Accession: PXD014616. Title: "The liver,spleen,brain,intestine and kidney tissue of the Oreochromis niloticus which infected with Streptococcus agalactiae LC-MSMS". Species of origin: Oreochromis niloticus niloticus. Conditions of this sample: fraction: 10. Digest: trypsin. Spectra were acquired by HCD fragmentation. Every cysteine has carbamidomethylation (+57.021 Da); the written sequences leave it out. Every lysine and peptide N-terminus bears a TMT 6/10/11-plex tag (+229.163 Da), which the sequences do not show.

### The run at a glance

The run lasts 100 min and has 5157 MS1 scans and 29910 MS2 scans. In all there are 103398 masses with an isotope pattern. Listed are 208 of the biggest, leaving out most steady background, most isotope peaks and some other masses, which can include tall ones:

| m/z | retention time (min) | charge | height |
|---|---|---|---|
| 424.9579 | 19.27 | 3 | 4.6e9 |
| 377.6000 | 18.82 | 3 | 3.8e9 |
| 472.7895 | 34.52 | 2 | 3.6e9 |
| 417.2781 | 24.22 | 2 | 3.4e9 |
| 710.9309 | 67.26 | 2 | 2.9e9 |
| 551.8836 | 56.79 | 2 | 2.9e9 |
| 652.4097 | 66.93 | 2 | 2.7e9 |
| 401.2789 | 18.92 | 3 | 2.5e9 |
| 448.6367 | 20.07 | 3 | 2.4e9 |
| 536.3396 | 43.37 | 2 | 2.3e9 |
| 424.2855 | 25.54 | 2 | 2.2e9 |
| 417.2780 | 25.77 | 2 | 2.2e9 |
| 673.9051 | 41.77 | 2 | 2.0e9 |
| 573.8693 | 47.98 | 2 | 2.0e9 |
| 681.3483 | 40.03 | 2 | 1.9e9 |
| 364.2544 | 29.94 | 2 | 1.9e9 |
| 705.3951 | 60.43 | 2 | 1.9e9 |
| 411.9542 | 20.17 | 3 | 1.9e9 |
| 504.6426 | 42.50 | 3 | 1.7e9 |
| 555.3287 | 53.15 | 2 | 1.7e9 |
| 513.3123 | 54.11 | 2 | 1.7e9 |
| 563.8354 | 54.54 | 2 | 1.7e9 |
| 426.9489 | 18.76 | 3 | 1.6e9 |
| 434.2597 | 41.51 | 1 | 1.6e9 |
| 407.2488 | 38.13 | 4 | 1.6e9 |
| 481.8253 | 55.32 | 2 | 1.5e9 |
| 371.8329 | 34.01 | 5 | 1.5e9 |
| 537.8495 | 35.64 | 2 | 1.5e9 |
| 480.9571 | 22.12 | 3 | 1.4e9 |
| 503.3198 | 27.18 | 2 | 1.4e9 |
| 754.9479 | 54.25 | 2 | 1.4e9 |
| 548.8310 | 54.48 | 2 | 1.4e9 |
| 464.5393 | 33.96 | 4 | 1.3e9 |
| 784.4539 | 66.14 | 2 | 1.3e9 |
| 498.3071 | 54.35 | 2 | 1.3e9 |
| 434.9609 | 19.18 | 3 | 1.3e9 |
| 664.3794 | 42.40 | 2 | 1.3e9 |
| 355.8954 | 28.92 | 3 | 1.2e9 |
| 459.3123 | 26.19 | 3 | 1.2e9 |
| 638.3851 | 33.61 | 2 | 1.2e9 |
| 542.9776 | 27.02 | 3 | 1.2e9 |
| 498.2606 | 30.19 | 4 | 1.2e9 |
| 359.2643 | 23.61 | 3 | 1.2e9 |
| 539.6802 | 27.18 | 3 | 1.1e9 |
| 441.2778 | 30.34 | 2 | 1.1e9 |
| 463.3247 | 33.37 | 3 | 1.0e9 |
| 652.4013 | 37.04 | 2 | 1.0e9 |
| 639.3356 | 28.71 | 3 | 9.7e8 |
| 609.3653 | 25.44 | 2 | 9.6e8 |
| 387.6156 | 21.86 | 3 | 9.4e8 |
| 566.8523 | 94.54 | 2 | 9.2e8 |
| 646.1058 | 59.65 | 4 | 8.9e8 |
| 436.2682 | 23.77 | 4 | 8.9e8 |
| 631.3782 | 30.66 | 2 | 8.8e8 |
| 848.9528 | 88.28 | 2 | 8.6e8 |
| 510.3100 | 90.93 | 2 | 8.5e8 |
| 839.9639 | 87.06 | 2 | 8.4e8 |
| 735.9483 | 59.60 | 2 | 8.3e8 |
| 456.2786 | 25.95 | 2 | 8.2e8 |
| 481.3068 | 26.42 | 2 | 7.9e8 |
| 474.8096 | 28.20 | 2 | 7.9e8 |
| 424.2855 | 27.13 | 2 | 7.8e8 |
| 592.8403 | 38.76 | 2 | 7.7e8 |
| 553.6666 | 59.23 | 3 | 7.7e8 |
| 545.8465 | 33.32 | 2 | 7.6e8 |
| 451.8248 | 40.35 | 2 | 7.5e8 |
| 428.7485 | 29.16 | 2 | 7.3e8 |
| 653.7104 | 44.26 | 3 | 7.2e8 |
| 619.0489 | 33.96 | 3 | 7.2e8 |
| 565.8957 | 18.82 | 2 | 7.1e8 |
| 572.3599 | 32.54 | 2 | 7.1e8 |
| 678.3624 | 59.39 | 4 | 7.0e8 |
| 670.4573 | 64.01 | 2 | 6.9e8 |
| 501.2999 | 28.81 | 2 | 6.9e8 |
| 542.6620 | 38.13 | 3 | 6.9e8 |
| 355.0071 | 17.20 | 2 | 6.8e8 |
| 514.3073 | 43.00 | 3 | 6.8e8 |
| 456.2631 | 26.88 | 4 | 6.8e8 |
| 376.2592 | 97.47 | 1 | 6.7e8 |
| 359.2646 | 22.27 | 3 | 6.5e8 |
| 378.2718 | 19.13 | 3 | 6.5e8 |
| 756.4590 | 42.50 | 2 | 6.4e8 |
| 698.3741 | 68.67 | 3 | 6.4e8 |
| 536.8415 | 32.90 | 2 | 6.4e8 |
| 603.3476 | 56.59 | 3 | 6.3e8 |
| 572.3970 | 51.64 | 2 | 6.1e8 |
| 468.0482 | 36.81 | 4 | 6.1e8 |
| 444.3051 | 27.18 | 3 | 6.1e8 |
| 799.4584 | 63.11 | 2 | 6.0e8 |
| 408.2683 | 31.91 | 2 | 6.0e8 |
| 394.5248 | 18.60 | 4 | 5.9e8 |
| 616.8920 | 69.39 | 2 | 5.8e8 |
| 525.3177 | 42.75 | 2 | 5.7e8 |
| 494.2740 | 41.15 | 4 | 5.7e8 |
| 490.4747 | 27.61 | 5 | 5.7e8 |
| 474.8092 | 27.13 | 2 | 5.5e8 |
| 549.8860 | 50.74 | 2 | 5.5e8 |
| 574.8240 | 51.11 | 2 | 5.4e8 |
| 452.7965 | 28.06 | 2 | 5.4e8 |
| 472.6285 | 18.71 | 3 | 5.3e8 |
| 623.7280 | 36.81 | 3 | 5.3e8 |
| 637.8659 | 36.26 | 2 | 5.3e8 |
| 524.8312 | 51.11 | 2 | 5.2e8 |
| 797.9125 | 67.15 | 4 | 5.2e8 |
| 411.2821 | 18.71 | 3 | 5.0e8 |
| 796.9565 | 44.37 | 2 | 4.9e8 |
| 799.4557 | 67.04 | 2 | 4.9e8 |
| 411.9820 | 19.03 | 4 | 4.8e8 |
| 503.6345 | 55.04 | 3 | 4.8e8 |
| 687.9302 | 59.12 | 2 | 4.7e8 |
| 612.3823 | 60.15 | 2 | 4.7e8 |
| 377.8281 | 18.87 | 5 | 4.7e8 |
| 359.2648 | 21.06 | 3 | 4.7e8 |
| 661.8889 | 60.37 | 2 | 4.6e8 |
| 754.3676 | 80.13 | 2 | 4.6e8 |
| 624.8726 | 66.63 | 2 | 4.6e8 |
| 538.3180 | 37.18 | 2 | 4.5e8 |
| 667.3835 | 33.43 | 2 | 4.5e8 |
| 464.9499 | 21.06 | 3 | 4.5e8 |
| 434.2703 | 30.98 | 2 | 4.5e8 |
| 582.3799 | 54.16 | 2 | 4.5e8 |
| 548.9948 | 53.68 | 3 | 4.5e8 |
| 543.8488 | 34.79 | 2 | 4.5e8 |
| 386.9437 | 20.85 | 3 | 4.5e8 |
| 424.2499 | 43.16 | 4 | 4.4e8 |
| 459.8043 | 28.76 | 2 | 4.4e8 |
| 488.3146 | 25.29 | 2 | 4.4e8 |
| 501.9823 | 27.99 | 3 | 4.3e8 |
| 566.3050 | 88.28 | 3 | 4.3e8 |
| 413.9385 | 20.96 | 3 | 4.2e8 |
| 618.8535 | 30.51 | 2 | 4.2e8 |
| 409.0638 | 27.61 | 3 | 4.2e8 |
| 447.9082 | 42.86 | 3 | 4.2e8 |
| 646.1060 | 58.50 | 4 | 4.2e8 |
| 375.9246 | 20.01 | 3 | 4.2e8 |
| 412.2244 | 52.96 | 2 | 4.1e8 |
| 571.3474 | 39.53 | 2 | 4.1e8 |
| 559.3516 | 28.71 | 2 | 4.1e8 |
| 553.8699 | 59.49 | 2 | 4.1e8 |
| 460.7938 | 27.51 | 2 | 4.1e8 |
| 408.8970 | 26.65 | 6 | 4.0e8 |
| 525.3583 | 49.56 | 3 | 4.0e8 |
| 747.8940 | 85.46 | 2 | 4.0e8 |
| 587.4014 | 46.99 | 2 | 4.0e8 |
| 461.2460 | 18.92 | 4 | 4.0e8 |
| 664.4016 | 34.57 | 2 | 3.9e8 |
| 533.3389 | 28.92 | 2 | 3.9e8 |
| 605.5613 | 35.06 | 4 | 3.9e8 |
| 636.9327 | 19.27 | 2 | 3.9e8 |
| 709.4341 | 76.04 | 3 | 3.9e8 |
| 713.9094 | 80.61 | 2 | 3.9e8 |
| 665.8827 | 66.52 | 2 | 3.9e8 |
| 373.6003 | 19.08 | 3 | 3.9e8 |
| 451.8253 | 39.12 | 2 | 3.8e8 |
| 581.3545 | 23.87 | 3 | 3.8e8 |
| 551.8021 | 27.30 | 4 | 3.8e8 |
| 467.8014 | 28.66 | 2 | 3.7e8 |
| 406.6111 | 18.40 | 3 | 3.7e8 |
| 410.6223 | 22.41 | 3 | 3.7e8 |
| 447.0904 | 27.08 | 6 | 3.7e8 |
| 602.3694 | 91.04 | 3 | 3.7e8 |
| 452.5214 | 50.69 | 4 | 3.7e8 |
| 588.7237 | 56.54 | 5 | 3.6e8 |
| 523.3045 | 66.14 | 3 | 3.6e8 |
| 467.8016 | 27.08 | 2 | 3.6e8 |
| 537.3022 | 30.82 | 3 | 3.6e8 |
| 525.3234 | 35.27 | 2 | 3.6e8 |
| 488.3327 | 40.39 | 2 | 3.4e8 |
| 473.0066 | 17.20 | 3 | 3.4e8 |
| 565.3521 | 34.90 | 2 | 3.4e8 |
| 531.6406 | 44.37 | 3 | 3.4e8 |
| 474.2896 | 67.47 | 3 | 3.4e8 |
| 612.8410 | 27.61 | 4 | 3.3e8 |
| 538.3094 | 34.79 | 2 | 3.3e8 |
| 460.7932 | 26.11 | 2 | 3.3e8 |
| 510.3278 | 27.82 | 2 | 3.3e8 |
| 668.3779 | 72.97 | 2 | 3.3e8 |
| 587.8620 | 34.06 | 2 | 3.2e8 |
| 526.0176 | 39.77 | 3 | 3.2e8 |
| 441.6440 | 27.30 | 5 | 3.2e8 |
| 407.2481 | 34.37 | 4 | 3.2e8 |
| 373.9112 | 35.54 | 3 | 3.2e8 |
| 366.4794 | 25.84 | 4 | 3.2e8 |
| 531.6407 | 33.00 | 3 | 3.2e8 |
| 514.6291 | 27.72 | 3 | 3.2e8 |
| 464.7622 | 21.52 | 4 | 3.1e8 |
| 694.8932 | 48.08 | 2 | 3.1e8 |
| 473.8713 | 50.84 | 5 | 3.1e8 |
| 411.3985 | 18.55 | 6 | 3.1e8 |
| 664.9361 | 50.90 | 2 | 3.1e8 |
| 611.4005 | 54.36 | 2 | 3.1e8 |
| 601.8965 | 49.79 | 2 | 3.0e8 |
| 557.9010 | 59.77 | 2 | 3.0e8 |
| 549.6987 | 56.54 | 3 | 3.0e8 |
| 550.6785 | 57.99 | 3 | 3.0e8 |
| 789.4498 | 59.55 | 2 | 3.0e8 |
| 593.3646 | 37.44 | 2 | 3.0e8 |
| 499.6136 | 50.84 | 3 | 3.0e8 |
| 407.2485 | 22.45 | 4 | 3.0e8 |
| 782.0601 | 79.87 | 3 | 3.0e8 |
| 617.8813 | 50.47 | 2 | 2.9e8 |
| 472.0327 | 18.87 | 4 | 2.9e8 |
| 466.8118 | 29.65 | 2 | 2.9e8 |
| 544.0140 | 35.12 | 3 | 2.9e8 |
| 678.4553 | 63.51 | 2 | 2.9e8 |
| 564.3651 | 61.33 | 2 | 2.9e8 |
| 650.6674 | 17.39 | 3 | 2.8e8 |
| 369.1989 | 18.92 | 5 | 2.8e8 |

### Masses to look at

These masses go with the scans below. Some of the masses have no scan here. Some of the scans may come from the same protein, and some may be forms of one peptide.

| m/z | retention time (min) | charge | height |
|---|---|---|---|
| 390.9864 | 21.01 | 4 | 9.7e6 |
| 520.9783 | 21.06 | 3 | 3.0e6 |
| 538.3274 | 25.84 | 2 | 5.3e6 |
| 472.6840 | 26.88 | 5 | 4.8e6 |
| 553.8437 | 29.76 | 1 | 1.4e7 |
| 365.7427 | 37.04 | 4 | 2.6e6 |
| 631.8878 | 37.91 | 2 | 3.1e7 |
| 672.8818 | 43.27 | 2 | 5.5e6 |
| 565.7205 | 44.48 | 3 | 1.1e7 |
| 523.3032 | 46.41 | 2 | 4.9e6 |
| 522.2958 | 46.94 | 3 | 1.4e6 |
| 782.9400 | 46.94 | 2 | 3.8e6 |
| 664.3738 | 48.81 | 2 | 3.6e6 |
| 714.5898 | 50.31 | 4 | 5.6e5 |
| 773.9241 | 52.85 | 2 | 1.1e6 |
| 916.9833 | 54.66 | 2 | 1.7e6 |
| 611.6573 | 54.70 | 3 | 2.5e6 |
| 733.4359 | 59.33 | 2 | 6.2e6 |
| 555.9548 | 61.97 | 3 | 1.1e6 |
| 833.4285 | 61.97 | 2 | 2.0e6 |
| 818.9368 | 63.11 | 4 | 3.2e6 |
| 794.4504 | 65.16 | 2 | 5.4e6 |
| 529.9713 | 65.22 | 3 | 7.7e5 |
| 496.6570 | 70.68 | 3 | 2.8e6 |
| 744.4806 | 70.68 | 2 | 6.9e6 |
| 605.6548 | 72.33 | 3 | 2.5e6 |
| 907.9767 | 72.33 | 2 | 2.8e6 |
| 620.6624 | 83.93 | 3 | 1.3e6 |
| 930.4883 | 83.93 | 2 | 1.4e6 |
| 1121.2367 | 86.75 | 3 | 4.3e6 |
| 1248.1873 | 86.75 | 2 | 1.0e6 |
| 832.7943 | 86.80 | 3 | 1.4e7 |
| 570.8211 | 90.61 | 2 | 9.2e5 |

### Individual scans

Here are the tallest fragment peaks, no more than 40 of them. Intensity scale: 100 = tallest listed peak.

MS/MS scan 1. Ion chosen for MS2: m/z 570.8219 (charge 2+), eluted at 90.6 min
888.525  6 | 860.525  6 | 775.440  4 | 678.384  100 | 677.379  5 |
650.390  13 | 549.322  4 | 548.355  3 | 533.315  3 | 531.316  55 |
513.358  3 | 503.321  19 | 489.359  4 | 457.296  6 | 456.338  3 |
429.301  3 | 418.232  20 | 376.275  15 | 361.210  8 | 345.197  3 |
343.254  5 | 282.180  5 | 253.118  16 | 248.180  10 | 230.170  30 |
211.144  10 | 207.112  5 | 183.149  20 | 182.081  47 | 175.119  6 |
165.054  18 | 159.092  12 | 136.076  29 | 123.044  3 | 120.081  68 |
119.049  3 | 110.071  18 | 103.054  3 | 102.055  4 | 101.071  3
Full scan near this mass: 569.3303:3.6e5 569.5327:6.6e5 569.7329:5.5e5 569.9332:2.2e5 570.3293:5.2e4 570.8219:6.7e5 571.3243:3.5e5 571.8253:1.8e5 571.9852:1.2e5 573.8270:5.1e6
Suggested sequence: MGIFPIAY - 99%
Source protein: Sorbin and SH3 domain containing 2 (SORBS2, A0A669EC57)
Identified fragments: 182.081 = y1, 253.118 = y2, 361.210 = b1, 418.232 = b2, 531.316 = b3, 678.384 = b4, 775.440 = b5, 888.525 = b6, 503.321 = a3, 650.390 = a4, 860.525 = a6, 183.149 = int(PI-28), 211.144 = int(PI), 282.180 = int(PIA), 120.081 = immonium F, 136.076 = immonium Y, 230.170 = tag ion

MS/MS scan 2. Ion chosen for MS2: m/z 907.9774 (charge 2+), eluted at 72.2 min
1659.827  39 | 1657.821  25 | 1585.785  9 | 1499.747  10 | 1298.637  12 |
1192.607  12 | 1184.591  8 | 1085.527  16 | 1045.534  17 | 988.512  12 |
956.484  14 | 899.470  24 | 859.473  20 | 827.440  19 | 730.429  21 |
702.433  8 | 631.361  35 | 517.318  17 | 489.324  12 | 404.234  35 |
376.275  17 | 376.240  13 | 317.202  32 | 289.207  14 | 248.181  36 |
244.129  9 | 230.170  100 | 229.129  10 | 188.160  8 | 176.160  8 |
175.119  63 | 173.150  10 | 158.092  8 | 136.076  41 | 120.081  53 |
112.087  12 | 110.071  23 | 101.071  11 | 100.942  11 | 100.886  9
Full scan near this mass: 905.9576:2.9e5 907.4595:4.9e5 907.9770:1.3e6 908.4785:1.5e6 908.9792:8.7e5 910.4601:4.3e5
Suggested sequence: SSINVEEGFYTLAR - 99%
Source protein: small monomeric GTPase (LOC100692392, I3J5G6)
Identified fragments: 175.119 = y1, 827.440 = y7, 956.484 = y8, 1085.527 = y9, 1184.591 = y10, 1298.637 = y11, 317.202 = b1, 404.234 = b2, 517.318 = b3, 631.361 = b4, 730.429 = b5, 859.473 = b6, 988.512 = b7, 1045.534 = b8, 1192.607 = b9, 158.092 = y1-17, 229.129 = y2-17, 289.207 = a1, 376.240 = a2, 489.324 = a3, 702.433 = a5, 899.470 = p-17(2+), 112.087 = immonium R-17, 120.081 = immonium F, 136.076 = immonium Y, 230.170 = tag ion

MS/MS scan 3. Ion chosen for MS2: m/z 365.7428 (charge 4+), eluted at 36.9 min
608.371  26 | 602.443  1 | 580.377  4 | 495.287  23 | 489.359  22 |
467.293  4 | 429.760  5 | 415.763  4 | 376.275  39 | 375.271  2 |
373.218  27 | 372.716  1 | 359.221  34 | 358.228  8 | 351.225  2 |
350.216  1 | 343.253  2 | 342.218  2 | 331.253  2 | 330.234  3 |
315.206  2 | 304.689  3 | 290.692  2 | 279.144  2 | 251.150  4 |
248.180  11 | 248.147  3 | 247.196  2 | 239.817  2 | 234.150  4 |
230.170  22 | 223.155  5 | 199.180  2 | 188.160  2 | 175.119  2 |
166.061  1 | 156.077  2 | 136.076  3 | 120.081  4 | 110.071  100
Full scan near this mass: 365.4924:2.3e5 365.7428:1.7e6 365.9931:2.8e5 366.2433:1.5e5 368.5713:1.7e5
Suggested sequence: QHLHLILK - 99%
Source protein: Signal transducer and activator of transcription (stat6, I3K1M6)
Identified fragments: 376.275 = y1, 489.359 = y2, 602.443 = y3, 358.228 = b1, 495.287 = b2, 248.147 = b2(2+), 608.371 = b3, 304.689 = b3(2+), 373.218 = b4(2+), 429.760 = b5(2+), 330.234 = a1, 467.293 = a2, 580.377 = a3, 223.155 = int(HL-28), 251.150 = int(HL), 110.071 = immonium H, 230.170 = tag ion

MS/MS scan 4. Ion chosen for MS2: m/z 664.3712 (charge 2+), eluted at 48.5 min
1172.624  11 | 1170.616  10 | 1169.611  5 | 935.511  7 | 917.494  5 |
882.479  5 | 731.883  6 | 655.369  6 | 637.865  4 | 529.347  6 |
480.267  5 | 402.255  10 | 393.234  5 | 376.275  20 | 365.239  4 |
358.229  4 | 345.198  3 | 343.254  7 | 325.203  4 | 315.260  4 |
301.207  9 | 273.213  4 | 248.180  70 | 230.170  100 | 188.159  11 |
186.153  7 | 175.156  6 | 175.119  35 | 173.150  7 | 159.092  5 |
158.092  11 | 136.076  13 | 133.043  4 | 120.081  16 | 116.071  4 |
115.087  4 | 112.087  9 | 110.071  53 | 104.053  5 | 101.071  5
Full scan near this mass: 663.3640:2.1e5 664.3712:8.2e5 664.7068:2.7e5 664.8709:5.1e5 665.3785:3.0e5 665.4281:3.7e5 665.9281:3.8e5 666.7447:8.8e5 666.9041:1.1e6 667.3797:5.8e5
Suggested sequence: YSISTTLSAR - 90%
Source protein: Myg1 exonuclease (MYG1, I3JC73)
Identified fragments: 175.119 = y1, 935.511 = y9, 393.234 = b1, 480.267 = b2, 882.479 = b6, 158.092 = y1-17, 917.494 = y9-18, 365.239 = a1, 655.369 = p-18(2+), 112.087 = immonium R-17, 136.076 = immonium Y, 230.170 = tag ion

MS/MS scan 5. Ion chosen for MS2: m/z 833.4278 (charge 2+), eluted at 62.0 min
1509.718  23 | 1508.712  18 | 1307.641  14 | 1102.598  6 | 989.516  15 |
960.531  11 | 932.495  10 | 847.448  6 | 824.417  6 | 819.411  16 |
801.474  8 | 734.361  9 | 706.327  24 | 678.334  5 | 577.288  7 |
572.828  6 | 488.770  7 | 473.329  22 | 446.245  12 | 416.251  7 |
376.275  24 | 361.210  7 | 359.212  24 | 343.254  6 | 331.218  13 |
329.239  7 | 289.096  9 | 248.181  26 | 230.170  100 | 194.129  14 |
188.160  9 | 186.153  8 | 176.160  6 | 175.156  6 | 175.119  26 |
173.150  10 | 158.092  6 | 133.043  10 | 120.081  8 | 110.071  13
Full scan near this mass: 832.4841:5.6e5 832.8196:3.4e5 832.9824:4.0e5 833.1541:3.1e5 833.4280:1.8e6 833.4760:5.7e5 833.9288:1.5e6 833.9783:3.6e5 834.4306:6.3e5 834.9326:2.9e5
Suggested sequence: ESMELLGICQTR - 99%
Source protein: Signal transducer and activator of transcription (stat6, I3K1M6)
Identified fragments: 175.119 = y1, 734.361 = y6, 847.448 = y7, 960.531 = y8, 1307.641 = y11, 359.212 = b1, 446.245 = b2, 577.288 = b3, 706.327 = b4, 819.411 = b5, 932.495 = b6, 989.516 = b7, 1102.598 = b8, 158.092 = y1-17, 331.218 = a1, 678.334 = a4, 824.417 = p-18(2+), 133.043 = immonium C(cam), 230.170 = tag ion

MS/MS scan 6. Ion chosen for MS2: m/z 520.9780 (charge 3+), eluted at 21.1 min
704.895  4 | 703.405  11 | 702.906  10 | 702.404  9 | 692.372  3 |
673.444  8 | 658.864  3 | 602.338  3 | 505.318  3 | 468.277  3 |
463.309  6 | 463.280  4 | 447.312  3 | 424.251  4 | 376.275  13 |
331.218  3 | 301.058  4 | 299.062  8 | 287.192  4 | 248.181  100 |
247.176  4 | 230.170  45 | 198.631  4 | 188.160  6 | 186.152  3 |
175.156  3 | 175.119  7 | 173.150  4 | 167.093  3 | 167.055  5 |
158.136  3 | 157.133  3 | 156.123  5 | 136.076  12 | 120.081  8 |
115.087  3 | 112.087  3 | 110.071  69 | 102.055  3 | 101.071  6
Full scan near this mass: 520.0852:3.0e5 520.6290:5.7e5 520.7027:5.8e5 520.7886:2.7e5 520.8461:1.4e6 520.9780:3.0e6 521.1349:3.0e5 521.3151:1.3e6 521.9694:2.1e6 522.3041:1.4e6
Suggested sequence: THTYRPLSK - 70%; else other - 30%
Source protein: Sorbin and SH3 domain containing 2 (SORBS2, A0A669EC57), if the peptide is right
Identified fragments: 376.275 = y1, 463.309 = y2, 673.444 = y4, 331.218 = b1, 468.277 = b2, 110.071 = immonium H, 112.087 = immonium R-17, 136.076 = immonium Y, 230.170 = tag ion

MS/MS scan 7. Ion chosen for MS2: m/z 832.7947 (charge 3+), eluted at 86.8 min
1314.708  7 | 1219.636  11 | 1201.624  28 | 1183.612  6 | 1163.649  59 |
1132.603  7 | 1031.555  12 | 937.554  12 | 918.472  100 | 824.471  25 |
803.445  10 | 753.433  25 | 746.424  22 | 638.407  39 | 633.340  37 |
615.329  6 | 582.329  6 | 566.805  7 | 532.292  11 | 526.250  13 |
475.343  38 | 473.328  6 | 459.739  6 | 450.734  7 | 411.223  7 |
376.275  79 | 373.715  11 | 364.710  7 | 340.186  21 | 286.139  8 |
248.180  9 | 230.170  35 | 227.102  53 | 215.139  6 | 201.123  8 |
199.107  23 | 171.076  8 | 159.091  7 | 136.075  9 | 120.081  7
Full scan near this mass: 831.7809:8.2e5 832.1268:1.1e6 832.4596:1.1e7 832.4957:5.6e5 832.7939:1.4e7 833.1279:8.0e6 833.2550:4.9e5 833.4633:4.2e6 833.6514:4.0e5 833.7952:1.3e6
Suggested sequence: TSNTLGDITSIPELADYVK at M+1 - 99%
Source protein: FERM domain containing kindlin 2 (FERMT2, A0A669E9J3)
Identified fragments: 376.275 = y1, 475.343 = y2, 638.407 = y3, 753.433 = y4, 824.471 = y5, 937.554 = y6, 1163.649 = y8, 582.329 = y8(2+), 532.292 = b3, 633.340 = b4, 746.424 = b5, 803.445 = b6, 918.472 = b7, 1031.555 = b8, 1132.603 = b9, 1219.636 = b10, 615.329 = b4-18, 1201.624 = b10-18, 1314.708 = b11-18, 199.107 = int(PE-28), 201.123 = int(SI), 215.139 = int(TL), 227.102 = int(PE), 286.139 = int(LGD), 340.186 = int(IPE), 411.223 = int(PELA), 526.250 = int(PELAD), 136.075 = immonium Y, 230.170 = tag ion

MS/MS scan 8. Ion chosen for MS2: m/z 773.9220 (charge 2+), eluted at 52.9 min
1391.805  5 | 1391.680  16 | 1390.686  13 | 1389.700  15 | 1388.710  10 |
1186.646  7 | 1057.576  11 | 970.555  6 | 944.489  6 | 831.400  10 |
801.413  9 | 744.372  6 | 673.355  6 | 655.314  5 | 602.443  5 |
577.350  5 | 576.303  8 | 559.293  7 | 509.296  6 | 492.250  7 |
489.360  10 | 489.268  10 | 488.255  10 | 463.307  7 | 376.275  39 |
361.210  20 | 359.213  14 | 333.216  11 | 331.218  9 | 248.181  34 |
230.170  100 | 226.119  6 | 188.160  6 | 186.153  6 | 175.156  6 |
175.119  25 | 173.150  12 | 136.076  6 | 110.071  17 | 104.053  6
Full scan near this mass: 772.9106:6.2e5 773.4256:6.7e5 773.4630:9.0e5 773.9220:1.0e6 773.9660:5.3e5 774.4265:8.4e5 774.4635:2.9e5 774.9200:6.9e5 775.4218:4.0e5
Suggested sequence: MMYTTLNSK - 99%
Source protein: Signal transducer and activator of transcription (stat6, I3K1M6)
Identified fragments: 376.275 = y1, 463.307 = y2, 577.350 = y3, 361.210 = b1, 492.250 = b2, 655.314 = b3, 333.216 = a1, 104.053 = immonium M, 136.076 = immonium Y, 230.170 = tag ion
Probable co-eluting peptide: EEAANSILIK/2 at m/z 773.46, with 488.255 = b2, 489.360 = y2, 559.293 = b3, 602.443 = y3, 744.372 = b5, 831.400 = b6, 944.489 = b7, 1057.576 = b8

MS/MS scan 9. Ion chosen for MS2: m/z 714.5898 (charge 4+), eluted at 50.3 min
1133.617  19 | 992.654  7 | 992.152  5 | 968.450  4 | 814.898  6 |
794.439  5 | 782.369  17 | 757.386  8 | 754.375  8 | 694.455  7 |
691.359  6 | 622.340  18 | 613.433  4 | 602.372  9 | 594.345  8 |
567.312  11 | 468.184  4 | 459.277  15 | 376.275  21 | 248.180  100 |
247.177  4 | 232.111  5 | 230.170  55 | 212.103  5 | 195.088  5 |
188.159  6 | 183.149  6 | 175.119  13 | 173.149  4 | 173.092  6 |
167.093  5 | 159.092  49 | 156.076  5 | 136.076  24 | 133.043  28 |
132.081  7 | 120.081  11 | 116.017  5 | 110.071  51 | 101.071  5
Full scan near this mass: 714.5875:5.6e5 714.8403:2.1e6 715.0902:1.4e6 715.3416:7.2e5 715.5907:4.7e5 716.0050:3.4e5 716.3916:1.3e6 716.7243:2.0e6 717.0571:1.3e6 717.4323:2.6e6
Suggested sequence: unknown

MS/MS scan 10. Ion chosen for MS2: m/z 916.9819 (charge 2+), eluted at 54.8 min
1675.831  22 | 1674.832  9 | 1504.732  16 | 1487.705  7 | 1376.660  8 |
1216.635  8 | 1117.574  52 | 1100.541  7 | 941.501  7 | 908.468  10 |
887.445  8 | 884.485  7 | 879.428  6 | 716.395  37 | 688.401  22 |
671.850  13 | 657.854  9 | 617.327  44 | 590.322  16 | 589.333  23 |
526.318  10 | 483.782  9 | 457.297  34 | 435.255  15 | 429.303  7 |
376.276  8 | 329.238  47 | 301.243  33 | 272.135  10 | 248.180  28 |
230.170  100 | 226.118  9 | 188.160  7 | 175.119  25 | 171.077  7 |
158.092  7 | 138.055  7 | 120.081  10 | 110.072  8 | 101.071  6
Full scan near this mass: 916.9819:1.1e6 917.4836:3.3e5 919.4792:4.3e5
Suggested sequence: VQCVPAGLNTFQNR - 99%
Source protein: Myg1 exonuclease (MYG1, I3JC73)
Identified fragments: 175.119 = y1, 1117.574 = y10, 1216.635 = y11, 1376.660 = y12, 1504.732 = y13, 329.238 = b1, 457.297 = b2, 617.327 = b3, 716.395 = b4, 884.485 = b6, 941.501 = b7, 158.092 = y1-17, 272.135 = y2-17, 1100.541 = y10-17, 1487.705 = y13-17, 301.243 = a1, 429.303 = a2, 589.333 = a3, 688.401 = a4, 908.468 = p-17(2+), 226.118 = int(PAG), 101.071 = immonium Q, 120.081 = immonium F, 230.170 = tag ion

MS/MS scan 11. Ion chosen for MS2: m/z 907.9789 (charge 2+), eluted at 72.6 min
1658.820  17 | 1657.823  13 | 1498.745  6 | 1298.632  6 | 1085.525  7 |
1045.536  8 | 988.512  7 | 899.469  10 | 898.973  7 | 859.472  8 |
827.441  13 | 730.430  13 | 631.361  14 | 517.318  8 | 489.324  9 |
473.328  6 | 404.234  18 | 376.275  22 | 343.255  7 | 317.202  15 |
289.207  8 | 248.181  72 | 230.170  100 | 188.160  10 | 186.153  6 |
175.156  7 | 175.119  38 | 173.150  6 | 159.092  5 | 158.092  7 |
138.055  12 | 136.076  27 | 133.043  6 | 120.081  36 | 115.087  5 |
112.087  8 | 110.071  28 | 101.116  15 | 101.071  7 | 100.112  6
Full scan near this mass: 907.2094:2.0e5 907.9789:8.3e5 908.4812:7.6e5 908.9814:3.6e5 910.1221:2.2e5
Same precursor as scan 2 and at about the same time. The peaks in common include that scan's b5, b6, b7, b8, y1, y7, y9 and y11.
Suggested sequence: SSINVEEGFYTLAR - 99%
Source protein: small monomeric GTPase (LOC100692392, I3J5G6)
Identified fragments: 175.119 = y1, 827.441 = y7, 1085.525 = y9, 1298.632 = y11, 1498.745 = y13, 317.202 = b1, 404.234 = b2, 517.318 = b3, 631.361 = b4, 730.430 = b5, 859.472 = b6, 988.512 = b7, 1045.536 = b8, 158.092 = y1-17, 289.207 = a1, 489.324 = a3, 898.973 = p-18(2+), 899.469 = p-17(2+), 112.087 = immonium R-17, 120.081 = immonium F, 136.076 = immonium Y, 230.170 = tag ion

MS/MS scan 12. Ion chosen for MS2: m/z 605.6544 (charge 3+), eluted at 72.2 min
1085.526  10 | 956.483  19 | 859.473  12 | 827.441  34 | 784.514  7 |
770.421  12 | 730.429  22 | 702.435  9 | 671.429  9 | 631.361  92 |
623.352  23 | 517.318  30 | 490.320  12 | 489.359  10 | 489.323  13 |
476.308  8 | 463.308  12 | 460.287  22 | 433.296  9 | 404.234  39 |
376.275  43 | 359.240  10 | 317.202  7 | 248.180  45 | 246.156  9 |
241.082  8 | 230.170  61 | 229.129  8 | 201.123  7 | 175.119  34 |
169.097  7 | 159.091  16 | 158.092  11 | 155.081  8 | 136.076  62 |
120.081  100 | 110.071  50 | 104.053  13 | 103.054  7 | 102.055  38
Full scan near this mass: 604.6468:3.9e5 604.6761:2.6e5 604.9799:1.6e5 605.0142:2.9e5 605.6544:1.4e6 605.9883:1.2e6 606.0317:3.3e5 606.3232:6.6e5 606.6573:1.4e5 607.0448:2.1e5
The same neutral mass as scan 2, at another charge and at about the same time. The peaks in common include that scan's b3, b4, b5, b6, y1, y7, y8 and y9.
Suggested sequence: SSINVEEGFYTLAR - 99%
Source protein: small monomeric GTPase (LOC100692392, I3J5G6)
Identified fragments: 175.119 = y1, 246.156 = y2, 359.240 = y3, 460.287 = y4, 623.352 = y5, 770.421 = y6, 827.441 = y7, 956.483 = y8, 1085.526 = y9, 317.202 = b1, 404.234 = b2, 517.318 = b3, 631.361 = b4, 730.429 = b5, 859.473 = b6, 158.092 = y1-17, 229.129 = y2-17, 489.323 = a3, 702.435 = a5, 201.123 = int(SI), 102.055 = immonium E, 120.081 = immonium F, 136.076 = immonium Y, 230.170 = tag ion

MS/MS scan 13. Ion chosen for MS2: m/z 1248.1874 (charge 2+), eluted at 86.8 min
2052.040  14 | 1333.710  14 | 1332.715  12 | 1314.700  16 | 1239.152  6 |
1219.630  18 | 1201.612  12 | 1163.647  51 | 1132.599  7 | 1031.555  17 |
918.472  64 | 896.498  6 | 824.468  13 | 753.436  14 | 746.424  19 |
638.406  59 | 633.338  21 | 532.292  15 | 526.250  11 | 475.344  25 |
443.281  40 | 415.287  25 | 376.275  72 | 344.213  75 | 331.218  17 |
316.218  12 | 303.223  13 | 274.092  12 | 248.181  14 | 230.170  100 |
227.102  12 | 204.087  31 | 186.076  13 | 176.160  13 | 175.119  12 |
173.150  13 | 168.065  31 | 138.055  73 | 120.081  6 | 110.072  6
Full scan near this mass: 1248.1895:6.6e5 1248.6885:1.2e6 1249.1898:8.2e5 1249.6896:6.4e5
Suggested sequence: TSNTLGDITSIPELADYVK - 99%
Source protein: FERM domain containing kindlin 2 (FERMT2, A0A669E9J3)
Identified fragments: 376.275 = y1, 475.344 = y2, 638.406 = y3, 753.436 = y4, 824.468 = y5, 1163.647 = y8, 331.218 = b1, 532.292 = b3, 633.338 = b4, 746.424 = b5, 918.472 = b7, 1031.555 = b8, 1132.599 = b9, 1219.630 = b10, 1332.715 = b11, 1201.612 = b10-18, 1314.700 = b11-18, 303.223 = a1, 227.102 = int(PE), 526.250 = int(PELAD), 230.170 = tag ion, 1333.710 = b11+i

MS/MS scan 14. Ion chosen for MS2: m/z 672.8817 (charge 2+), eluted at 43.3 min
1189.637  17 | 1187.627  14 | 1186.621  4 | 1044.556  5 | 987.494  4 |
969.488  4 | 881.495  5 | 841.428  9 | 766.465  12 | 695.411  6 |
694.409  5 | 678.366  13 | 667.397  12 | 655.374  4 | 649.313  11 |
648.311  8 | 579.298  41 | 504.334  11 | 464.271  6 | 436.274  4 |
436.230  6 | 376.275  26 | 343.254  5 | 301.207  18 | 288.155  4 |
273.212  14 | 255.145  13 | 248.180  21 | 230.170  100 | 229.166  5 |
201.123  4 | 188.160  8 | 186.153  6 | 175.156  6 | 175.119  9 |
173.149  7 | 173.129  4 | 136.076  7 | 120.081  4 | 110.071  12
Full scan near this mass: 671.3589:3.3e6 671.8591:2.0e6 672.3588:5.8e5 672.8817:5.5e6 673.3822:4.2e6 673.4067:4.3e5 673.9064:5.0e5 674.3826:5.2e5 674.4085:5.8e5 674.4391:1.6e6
Suggested sequence: AYDVYQK - 99%
Source protein: Ribonuclease, RNase K a (RNASEK, A0A669CRD0)
Identified fragments: 376.275 = y1, 504.334 = y2, 667.397 = y3, 766.465 = y4, 881.495 = y5, 1044.556 = y6, 301.207 = b1, 464.271 = b2, 579.298 = b3, 678.366 = b4, 841.428 = b5, 969.488 = b6, 273.212 = a1, 436.274 = a2, 136.076 = immonium Y, 230.170 = tag ion

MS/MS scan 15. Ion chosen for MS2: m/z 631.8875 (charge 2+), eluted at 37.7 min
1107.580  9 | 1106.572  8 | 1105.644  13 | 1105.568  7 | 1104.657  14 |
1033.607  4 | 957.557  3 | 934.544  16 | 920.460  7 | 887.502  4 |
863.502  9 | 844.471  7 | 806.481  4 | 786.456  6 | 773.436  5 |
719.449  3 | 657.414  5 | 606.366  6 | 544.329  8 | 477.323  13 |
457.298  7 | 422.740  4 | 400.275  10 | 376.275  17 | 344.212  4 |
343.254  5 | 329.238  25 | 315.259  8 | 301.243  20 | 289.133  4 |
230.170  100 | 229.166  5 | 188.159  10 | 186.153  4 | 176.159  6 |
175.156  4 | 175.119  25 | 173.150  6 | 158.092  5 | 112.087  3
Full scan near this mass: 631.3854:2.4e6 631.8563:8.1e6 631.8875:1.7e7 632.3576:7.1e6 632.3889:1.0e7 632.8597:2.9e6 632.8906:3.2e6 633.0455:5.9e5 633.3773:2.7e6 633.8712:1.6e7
Suggested sequence: VAGSLETK - 99%
Source protein: Non-selective voltage-gated ion channel VDAC1 (VDAC1, A0A669B5T5)
Identified fragments: 376.275 = y1, 477.323 = y2, 606.366 = y3, 719.449 = y4, 806.481 = y5, 863.502 = y6, 934.544 = y7, 329.238 = b1, 400.275 = b2, 457.298 = b3, 544.329 = b4, 657.414 = b5, 786.456 = b6, 887.502 = b7, 301.243 = a1, 230.170 = tag ion

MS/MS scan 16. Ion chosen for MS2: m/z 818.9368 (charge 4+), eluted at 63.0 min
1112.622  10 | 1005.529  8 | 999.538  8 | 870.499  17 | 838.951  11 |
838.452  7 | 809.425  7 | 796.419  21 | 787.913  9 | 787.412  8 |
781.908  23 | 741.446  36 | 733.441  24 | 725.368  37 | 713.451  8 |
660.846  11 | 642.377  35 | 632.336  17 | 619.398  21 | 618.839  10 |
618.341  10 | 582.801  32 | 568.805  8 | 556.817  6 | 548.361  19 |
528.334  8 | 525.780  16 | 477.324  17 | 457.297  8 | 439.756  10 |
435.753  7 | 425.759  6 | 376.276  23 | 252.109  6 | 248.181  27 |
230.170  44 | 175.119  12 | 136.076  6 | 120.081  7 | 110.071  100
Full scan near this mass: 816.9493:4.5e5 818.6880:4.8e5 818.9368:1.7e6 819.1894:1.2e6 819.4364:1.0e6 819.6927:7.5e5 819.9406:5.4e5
Suggested sequence: NLANVHGDNVGELINNSAVLEHNAATK - 99%
Source protein: Signal transducer and activator of transcription (stat6, I3K1M6)
Identified fragments: 376.276 = y1, 477.324 = y2, 548.361 = y3, 619.398 = y4, 733.441 = y5, 870.499 = y6, 435.753 = y6(2+), 999.538 = y7, 1112.622 = y8, 556.817 = y8(2+), 457.297 = b2, 528.334 = b3, 642.377 = b4, 741.446 = b5, 439.756 = b6(2+), 525.780 = b8(2+), 582.801 = b9(2+), 632.336 = b10(2+), 660.846 = b11(2+), 725.368 = b12(2+), 781.908 = b13(2+), 838.452 = b14(2+), 713.451 = a5, 252.109 = int(HN), 110.071 = immonium H, 230.170 = tag ion, 838.951 = b14(2+)+i

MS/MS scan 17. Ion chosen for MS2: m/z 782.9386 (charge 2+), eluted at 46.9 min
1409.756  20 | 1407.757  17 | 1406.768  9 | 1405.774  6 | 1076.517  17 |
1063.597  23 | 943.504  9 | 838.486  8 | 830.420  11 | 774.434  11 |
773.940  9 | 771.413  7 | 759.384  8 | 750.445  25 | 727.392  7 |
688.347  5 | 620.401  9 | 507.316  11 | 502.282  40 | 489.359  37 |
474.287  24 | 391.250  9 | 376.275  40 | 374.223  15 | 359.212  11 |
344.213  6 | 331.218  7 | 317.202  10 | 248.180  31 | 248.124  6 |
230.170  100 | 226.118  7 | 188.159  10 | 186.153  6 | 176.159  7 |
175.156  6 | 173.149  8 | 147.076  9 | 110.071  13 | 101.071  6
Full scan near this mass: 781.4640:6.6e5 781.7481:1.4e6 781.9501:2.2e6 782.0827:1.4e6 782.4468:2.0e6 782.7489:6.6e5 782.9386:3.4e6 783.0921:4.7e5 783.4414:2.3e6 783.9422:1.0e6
Suggested sequence: SGQPQSFDLK - 99%
Source protein: Integrin beta (ITGB1, I3J716)
Identified fragments: 376.275 = y1, 489.359 = y2, 838.486 = y5, 1063.597 = y7, 317.202 = b1, 374.223 = b2, 502.282 = b3, 727.392 = b5, 1076.517 = b8, 474.287 = a3, 773.940 = p-18(2+), 774.434 = p-17(2+), 101.071 = immonium Q, 230.170 = tag ion
Probable co-eluting peptide: ETNNAAIIMK/2 at m/z 781.95, with 507.316 = y2, 620.401 = y3, 688.347 = b4, 759.384 = b5, 830.420 = b6, 943.504 = b7

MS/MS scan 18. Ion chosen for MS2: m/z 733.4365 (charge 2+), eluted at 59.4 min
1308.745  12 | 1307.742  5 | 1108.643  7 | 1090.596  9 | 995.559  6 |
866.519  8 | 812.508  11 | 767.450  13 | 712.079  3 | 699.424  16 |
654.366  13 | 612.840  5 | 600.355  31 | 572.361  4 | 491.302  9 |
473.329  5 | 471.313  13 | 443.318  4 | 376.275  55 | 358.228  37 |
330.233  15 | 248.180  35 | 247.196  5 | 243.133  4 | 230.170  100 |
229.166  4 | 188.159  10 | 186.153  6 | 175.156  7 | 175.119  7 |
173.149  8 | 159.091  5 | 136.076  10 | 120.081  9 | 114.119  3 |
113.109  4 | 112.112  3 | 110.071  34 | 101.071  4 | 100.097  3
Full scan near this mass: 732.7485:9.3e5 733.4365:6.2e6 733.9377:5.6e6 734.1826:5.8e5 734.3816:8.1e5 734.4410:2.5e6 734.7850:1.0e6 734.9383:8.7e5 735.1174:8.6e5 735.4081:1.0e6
Suggested sequence: QLEVLYDK - 99%
Source protein: Myg1 exonuclease (MYG1, I3JC73)
Identified fragments: 376.275 = y1, 491.302 = y2, 654.366 = y3, 767.450 = y4, 866.519 = y5, 995.559 = y6, 1108.643 = y7, 358.228 = b1, 471.313 = b2, 600.355 = b3, 699.424 = b4, 812.508 = b5, 1090.596 = b7, 330.233 = a1, 443.318 = a2, 572.361 = a3, 243.133 = int(LE), 101.071 = immonium Q, 136.076 = immonium Y, 230.170 = tag ion

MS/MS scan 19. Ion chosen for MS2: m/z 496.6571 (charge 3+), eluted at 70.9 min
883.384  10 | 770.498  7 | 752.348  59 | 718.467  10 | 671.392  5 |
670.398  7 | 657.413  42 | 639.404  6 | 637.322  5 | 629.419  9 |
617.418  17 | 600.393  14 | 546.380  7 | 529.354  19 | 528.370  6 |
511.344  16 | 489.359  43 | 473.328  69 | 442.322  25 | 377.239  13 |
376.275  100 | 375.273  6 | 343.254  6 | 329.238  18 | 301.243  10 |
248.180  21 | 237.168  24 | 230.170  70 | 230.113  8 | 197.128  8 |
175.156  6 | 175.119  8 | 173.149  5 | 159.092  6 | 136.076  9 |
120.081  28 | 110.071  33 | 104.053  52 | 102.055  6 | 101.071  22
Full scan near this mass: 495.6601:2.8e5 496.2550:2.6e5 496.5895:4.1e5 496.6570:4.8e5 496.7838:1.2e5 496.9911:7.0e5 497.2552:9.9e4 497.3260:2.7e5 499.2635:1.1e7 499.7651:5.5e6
Suggested sequence: VLSQLTQLK - 99%
Source protein: Myg1 exonuclease (MYG1, I3JC73)
Identified fragments: 376.275 = y1, 489.359 = y2, 617.418 = y3, 718.467 = y4, 329.238 = b1, 442.322 = b2, 529.354 = b3, 657.413 = b4, 770.498 = b5, 600.393 = y3-17, 511.344 = b3-18, 639.404 = b4-18, 301.243 = a1, 629.419 = a4, 101.071 = immonium Q, 230.170 = tag ion

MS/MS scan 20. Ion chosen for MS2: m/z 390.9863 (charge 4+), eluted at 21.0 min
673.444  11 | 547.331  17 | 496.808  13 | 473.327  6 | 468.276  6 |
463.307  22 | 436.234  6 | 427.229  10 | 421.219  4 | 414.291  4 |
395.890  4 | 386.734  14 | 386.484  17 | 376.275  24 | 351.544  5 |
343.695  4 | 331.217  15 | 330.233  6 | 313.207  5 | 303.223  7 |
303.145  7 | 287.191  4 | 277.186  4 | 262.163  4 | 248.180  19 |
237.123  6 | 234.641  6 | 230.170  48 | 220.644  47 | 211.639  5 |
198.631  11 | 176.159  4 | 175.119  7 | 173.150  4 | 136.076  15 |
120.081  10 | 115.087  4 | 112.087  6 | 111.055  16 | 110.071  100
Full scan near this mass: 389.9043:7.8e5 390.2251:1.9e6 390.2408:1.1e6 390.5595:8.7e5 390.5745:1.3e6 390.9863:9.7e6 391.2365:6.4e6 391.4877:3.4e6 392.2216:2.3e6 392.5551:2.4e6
Suggested sequence: THTYRPLSK - 95%
Source protein: Sorbin and SH3 domain containing 2 (SORBS2, A0A669EC57)
Identified fragments: 376.275 = y1, 463.307 = y2, 673.444 = y4, 277.186 = y5(3+), 496.808 = y6(2+), 547.331 = y7(2+), 331.217 = b1, 468.276 = b2, 234.641 = b2(2+), 395.890 = b8(3+), 436.234 = b5-17(2+), 303.223 = a1, 386.484 = p-18(4+), 386.734 = p-17(4+), 421.219 = int(TYR), 110.071 = immonium H, 112.087 = immonium R-17, 136.076 = immonium Y, 230.170 = tag ion

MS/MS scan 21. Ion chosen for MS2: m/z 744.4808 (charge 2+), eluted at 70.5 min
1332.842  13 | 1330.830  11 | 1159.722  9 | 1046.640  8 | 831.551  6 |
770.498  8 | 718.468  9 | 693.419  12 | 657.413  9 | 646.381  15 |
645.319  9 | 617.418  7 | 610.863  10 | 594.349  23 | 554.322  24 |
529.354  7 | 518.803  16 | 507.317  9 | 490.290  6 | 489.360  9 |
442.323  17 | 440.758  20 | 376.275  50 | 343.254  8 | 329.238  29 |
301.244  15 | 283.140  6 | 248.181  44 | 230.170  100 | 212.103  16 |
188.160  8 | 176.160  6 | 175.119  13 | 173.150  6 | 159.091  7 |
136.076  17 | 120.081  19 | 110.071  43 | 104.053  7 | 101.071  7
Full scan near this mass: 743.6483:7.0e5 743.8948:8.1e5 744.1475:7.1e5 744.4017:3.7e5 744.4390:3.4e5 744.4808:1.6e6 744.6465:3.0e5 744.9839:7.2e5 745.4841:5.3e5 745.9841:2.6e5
The same neutral mass as scan 19, at another charge and at about the same time. The peaks in common include scan 19's b2, b3, b4, b5, y1, y2, y3 and y4.
Suggested sequence: VLSQLTQLK - 99%
Source protein: Myg1 exonuclease (MYG1, I3JC73)
Identified fragments: 376.275 = y1, 489.360 = y2, 617.418 = y3, 718.468 = y4, 831.551 = y5, 1046.640 = y7, 1159.722 = y8, 329.238 = b1, 442.323 = b2, 529.354 = b3, 657.413 = b4, 770.498 = b5, 301.244 = a1, 101.071 = immonium Q, 230.170 = tag ion

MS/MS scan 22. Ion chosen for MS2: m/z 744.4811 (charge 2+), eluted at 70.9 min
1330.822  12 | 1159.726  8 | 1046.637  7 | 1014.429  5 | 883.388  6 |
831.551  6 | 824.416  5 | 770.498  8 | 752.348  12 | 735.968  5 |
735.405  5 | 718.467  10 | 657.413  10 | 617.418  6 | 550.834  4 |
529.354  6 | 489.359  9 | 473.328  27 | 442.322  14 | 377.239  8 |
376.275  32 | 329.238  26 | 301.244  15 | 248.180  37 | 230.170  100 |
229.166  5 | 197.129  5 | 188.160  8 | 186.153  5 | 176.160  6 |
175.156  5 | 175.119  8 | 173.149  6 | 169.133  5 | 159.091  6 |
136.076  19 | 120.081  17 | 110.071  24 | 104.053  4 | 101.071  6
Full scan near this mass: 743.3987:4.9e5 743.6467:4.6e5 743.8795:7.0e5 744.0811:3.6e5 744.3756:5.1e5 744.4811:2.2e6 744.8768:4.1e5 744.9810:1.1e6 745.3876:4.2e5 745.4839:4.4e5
Same precursor as scan 21 and at about the same time. Shared peaks include that scan's b5, y1, y2, y3, y4, y5, y7 and y8.
Suggested sequence: VLSQLTQLK - 99%
Source protein: Myg1 exonuclease (MYG1, I3JC73)
Identified fragments: 376.275 = y1, 489.359 = y2, 617.418 = y3, 718.467 = y4, 831.551 = y5, 1046.637 = y7, 1159.726 = y8, 329.238 = b1, 442.322 = b2, 529.354 = b3, 657.413 = b4, 770.498 = b5, 301.244 = a1, 735.968 = p-17(2+), 101.071 = immonium Q, 230.170 = tag ion

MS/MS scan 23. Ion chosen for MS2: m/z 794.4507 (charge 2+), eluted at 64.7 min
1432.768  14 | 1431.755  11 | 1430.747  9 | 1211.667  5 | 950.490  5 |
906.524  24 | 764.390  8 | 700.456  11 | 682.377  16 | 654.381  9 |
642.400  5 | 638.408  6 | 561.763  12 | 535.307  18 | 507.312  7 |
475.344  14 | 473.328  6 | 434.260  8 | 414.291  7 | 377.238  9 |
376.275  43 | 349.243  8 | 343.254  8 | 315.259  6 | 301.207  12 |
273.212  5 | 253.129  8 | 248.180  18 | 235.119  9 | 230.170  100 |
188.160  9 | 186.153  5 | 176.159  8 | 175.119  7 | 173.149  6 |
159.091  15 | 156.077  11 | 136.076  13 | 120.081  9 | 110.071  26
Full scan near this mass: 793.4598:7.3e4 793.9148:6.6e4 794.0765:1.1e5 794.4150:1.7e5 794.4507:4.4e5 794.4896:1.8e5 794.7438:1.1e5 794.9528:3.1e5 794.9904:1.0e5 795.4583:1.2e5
Suggested sequence: FGTFPGNYVK - 99%
Source protein: Sorbin and SH3 domain containing 2 (SORBS2, A0A669EC57)
Identified fragments: 376.275 = y1, 475.344 = y2, 638.408 = y3, 906.524 = y6, 1211.667 = y9, 377.238 = b1, 434.260 = b2, 535.307 = b3, 682.377 = b4, 950.490 = b7, 349.243 = a1, 507.312 = a3, 654.381 = a4, 120.081 = immonium F, 136.076 = immonium Y, 230.170 = tag ion

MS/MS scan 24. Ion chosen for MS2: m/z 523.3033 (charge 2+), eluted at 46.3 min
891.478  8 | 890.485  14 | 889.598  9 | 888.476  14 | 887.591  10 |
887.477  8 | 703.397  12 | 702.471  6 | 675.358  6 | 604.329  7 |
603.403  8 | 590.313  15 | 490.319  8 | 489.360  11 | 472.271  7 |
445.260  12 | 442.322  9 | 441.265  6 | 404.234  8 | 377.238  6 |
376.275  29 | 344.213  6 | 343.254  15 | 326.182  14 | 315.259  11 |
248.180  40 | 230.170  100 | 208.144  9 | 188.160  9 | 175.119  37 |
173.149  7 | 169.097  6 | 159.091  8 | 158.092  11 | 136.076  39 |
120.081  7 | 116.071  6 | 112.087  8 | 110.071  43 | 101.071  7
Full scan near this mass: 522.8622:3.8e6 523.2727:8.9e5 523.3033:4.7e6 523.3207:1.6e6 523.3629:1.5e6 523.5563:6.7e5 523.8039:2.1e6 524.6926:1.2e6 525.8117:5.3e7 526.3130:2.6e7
Suggested sequence: SSWLPAR - 95%
Source protein: Myg1 exonuclease (MYG1, I3JC73)
Identified fragments: 175.119 = y1, 404.234 = b2, 590.313 = b3, 703.397 = b4, 158.092 = y1-17, 326.182 = y3-17, 112.087 = immonium R-17, 159.091 = immonium W, 230.170 = tag ion

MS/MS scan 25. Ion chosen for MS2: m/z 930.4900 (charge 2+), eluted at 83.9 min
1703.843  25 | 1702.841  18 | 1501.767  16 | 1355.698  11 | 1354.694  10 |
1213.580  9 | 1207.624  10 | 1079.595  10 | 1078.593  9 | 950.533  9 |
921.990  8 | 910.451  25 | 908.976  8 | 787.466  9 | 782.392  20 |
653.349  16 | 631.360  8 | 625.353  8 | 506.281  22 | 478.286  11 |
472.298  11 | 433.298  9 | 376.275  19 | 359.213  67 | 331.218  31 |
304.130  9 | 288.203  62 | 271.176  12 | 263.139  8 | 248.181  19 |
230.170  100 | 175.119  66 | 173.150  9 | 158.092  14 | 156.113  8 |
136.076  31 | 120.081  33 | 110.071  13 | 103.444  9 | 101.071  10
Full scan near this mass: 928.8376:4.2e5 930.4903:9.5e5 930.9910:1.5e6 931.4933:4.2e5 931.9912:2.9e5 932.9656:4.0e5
Suggested sequence: EFFEQYGTVLELR - 99%
Source protein: GTPase activating protein (SH3 domain) binding protein 1 (G3BP1, I3J927)
Identified fragments: 175.119 = y1, 288.203 = y2, 787.466 = y7, 950.533 = y8, 1078.593 = y9, 1207.624 = y10, 1354.694 = y11, 1501.767 = y12, 359.213 = b1, 506.281 = b2, 653.349 = b3, 782.392 = b4, 910.451 = b5, 158.092 = y1-17, 271.176 = y2-17, 1213.580 = b8-18, 331.218 = a1, 478.286 = a2, 625.353 = a3, 101.071 = immonium Q, 120.081 = immonium F, 136.076 = immonium Y, 230.170 = tag ion, 1079.595 = y9+i, 1355.698 = y11+i

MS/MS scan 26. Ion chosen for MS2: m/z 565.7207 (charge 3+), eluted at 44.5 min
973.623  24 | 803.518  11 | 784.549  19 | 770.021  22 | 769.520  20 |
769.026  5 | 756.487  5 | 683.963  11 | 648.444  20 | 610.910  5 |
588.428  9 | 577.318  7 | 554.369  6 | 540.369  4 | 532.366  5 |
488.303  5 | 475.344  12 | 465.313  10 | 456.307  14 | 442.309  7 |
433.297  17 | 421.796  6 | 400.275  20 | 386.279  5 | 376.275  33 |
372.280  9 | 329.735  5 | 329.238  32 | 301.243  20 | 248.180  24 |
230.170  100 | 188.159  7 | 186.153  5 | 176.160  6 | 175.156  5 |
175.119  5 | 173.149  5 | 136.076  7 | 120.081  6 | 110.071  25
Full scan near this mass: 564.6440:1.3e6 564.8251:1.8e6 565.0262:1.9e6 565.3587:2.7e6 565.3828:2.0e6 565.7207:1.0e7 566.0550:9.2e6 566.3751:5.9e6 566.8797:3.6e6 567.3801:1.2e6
Suggested sequence: VAPGKPVLVK - 95%
Source protein: Signal transducer and activator of transcription (stat6, I3K1M6)
Identified fragments: 376.275 = y1, 475.344 = y2, 588.428 = y3, 784.549 = y5, 648.444 = y8(2+), 683.963 = y9(2+), 329.238 = b1, 400.275 = b2, 456.307 = b5(2+), 554.369 = b7(2+), 610.910 = b8(2+), 301.243 = a1, 372.280 = a2, 230.170 = tag ion

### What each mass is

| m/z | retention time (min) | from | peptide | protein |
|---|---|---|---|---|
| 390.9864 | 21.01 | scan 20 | THTYRPLSK | SORBS2 |
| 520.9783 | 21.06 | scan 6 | THTYRPLSK (uncertain) | SORBS2, if the peptide is right |
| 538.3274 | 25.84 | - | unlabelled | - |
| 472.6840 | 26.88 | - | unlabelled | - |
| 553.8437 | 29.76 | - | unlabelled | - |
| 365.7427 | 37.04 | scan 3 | QHLHLILK | stat6 |
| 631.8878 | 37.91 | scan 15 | VAGSLETK | VDAC1 |
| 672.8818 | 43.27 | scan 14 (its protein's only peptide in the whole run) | AYDVYQK | RNASEK (rests on one peptide) |
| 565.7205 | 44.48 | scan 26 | VAPGKPVLVK | stat6 |
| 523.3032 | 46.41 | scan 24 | SSWLPAR | MYG1 |
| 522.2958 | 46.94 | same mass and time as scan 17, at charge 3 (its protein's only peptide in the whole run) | SGQPQSFDLK | ITGB1 (rests on one peptide) |
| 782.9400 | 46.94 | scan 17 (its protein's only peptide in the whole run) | SGQPQSFDLK | ITGB1 (rests on one peptide) |
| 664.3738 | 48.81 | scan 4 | YSISTTLSAR | MYG1 |
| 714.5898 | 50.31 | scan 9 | unlabelled | - |
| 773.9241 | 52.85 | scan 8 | MMYTTLNSK | stat6 |
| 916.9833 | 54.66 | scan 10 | VQCVPAGLNTFQNR | MYG1 |
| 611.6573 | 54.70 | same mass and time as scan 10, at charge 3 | VQCVPAGLNTFQNR | MYG1 |
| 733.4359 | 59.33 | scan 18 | QLEVLYDK | MYG1 |
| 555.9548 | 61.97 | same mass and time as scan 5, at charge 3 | ESMELLGICQTR | stat6 |
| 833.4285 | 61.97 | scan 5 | ESMELLGICQTR | stat6 |
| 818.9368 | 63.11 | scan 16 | NLANVHGDNVGELINNSAVLEHNAATK | stat6 |
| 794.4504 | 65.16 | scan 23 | FGTFPGNYVK | SORBS2 |
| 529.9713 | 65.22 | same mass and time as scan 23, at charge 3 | FGTFPGNYVK | SORBS2 |
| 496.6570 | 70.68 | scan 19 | VLSQLTQLK | MYG1 |
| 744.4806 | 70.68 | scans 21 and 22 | VLSQLTQLK | MYG1 |
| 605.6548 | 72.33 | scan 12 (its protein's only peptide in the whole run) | SSINVEEGFYTLAR | small monomeric GTPase (I3J5G6) (rests on one peptide) |
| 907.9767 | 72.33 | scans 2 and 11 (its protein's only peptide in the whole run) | SSINVEEGFYTLAR | small monomeric GTPase (I3J5G6) (rests on one peptide) |
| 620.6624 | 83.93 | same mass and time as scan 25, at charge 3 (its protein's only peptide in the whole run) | EFFEQYGTVLELR | G3BP1 (rests on one peptide) |
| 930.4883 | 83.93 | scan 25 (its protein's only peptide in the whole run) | EFFEQYGTVLELR | G3BP1 (rests on one peptide) |
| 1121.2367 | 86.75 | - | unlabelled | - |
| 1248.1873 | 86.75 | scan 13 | TSNTLGDITSIPELADYVK | FERMT2 |
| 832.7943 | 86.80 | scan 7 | TSNTLGDITSIPELADYVK at M+1 | FERMT2 |
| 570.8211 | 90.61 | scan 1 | MGIFPIAY | SORBS2 |

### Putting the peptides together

- Scans 1, 20 and 23: 3 peptides of Sorbin and SH3 domain containing 2 (SORBS2, A0A669EC57). These scans cover residues 381-389, 1292-1299 and 1994-2003 of its 2005 residues. Scan 6 may belong here too.
- Scans 3, 5, 8, 16 and 26: 5 peptides of Signal transducer and activator of transcription (stat6, I3K1M6). These scans cover residues 218-229, 329-338, 349-375, 471-479 and 565-572 of its 756 residues.
- Scans 4, 10, 18, 19, 21, 22 and 24: 5 peptides of Myg1 exonuclease (MYG1, I3JC73). These scans cover residues 166-174, 179-186, 211-220, 259-265 and 325-338 of its 400 residues.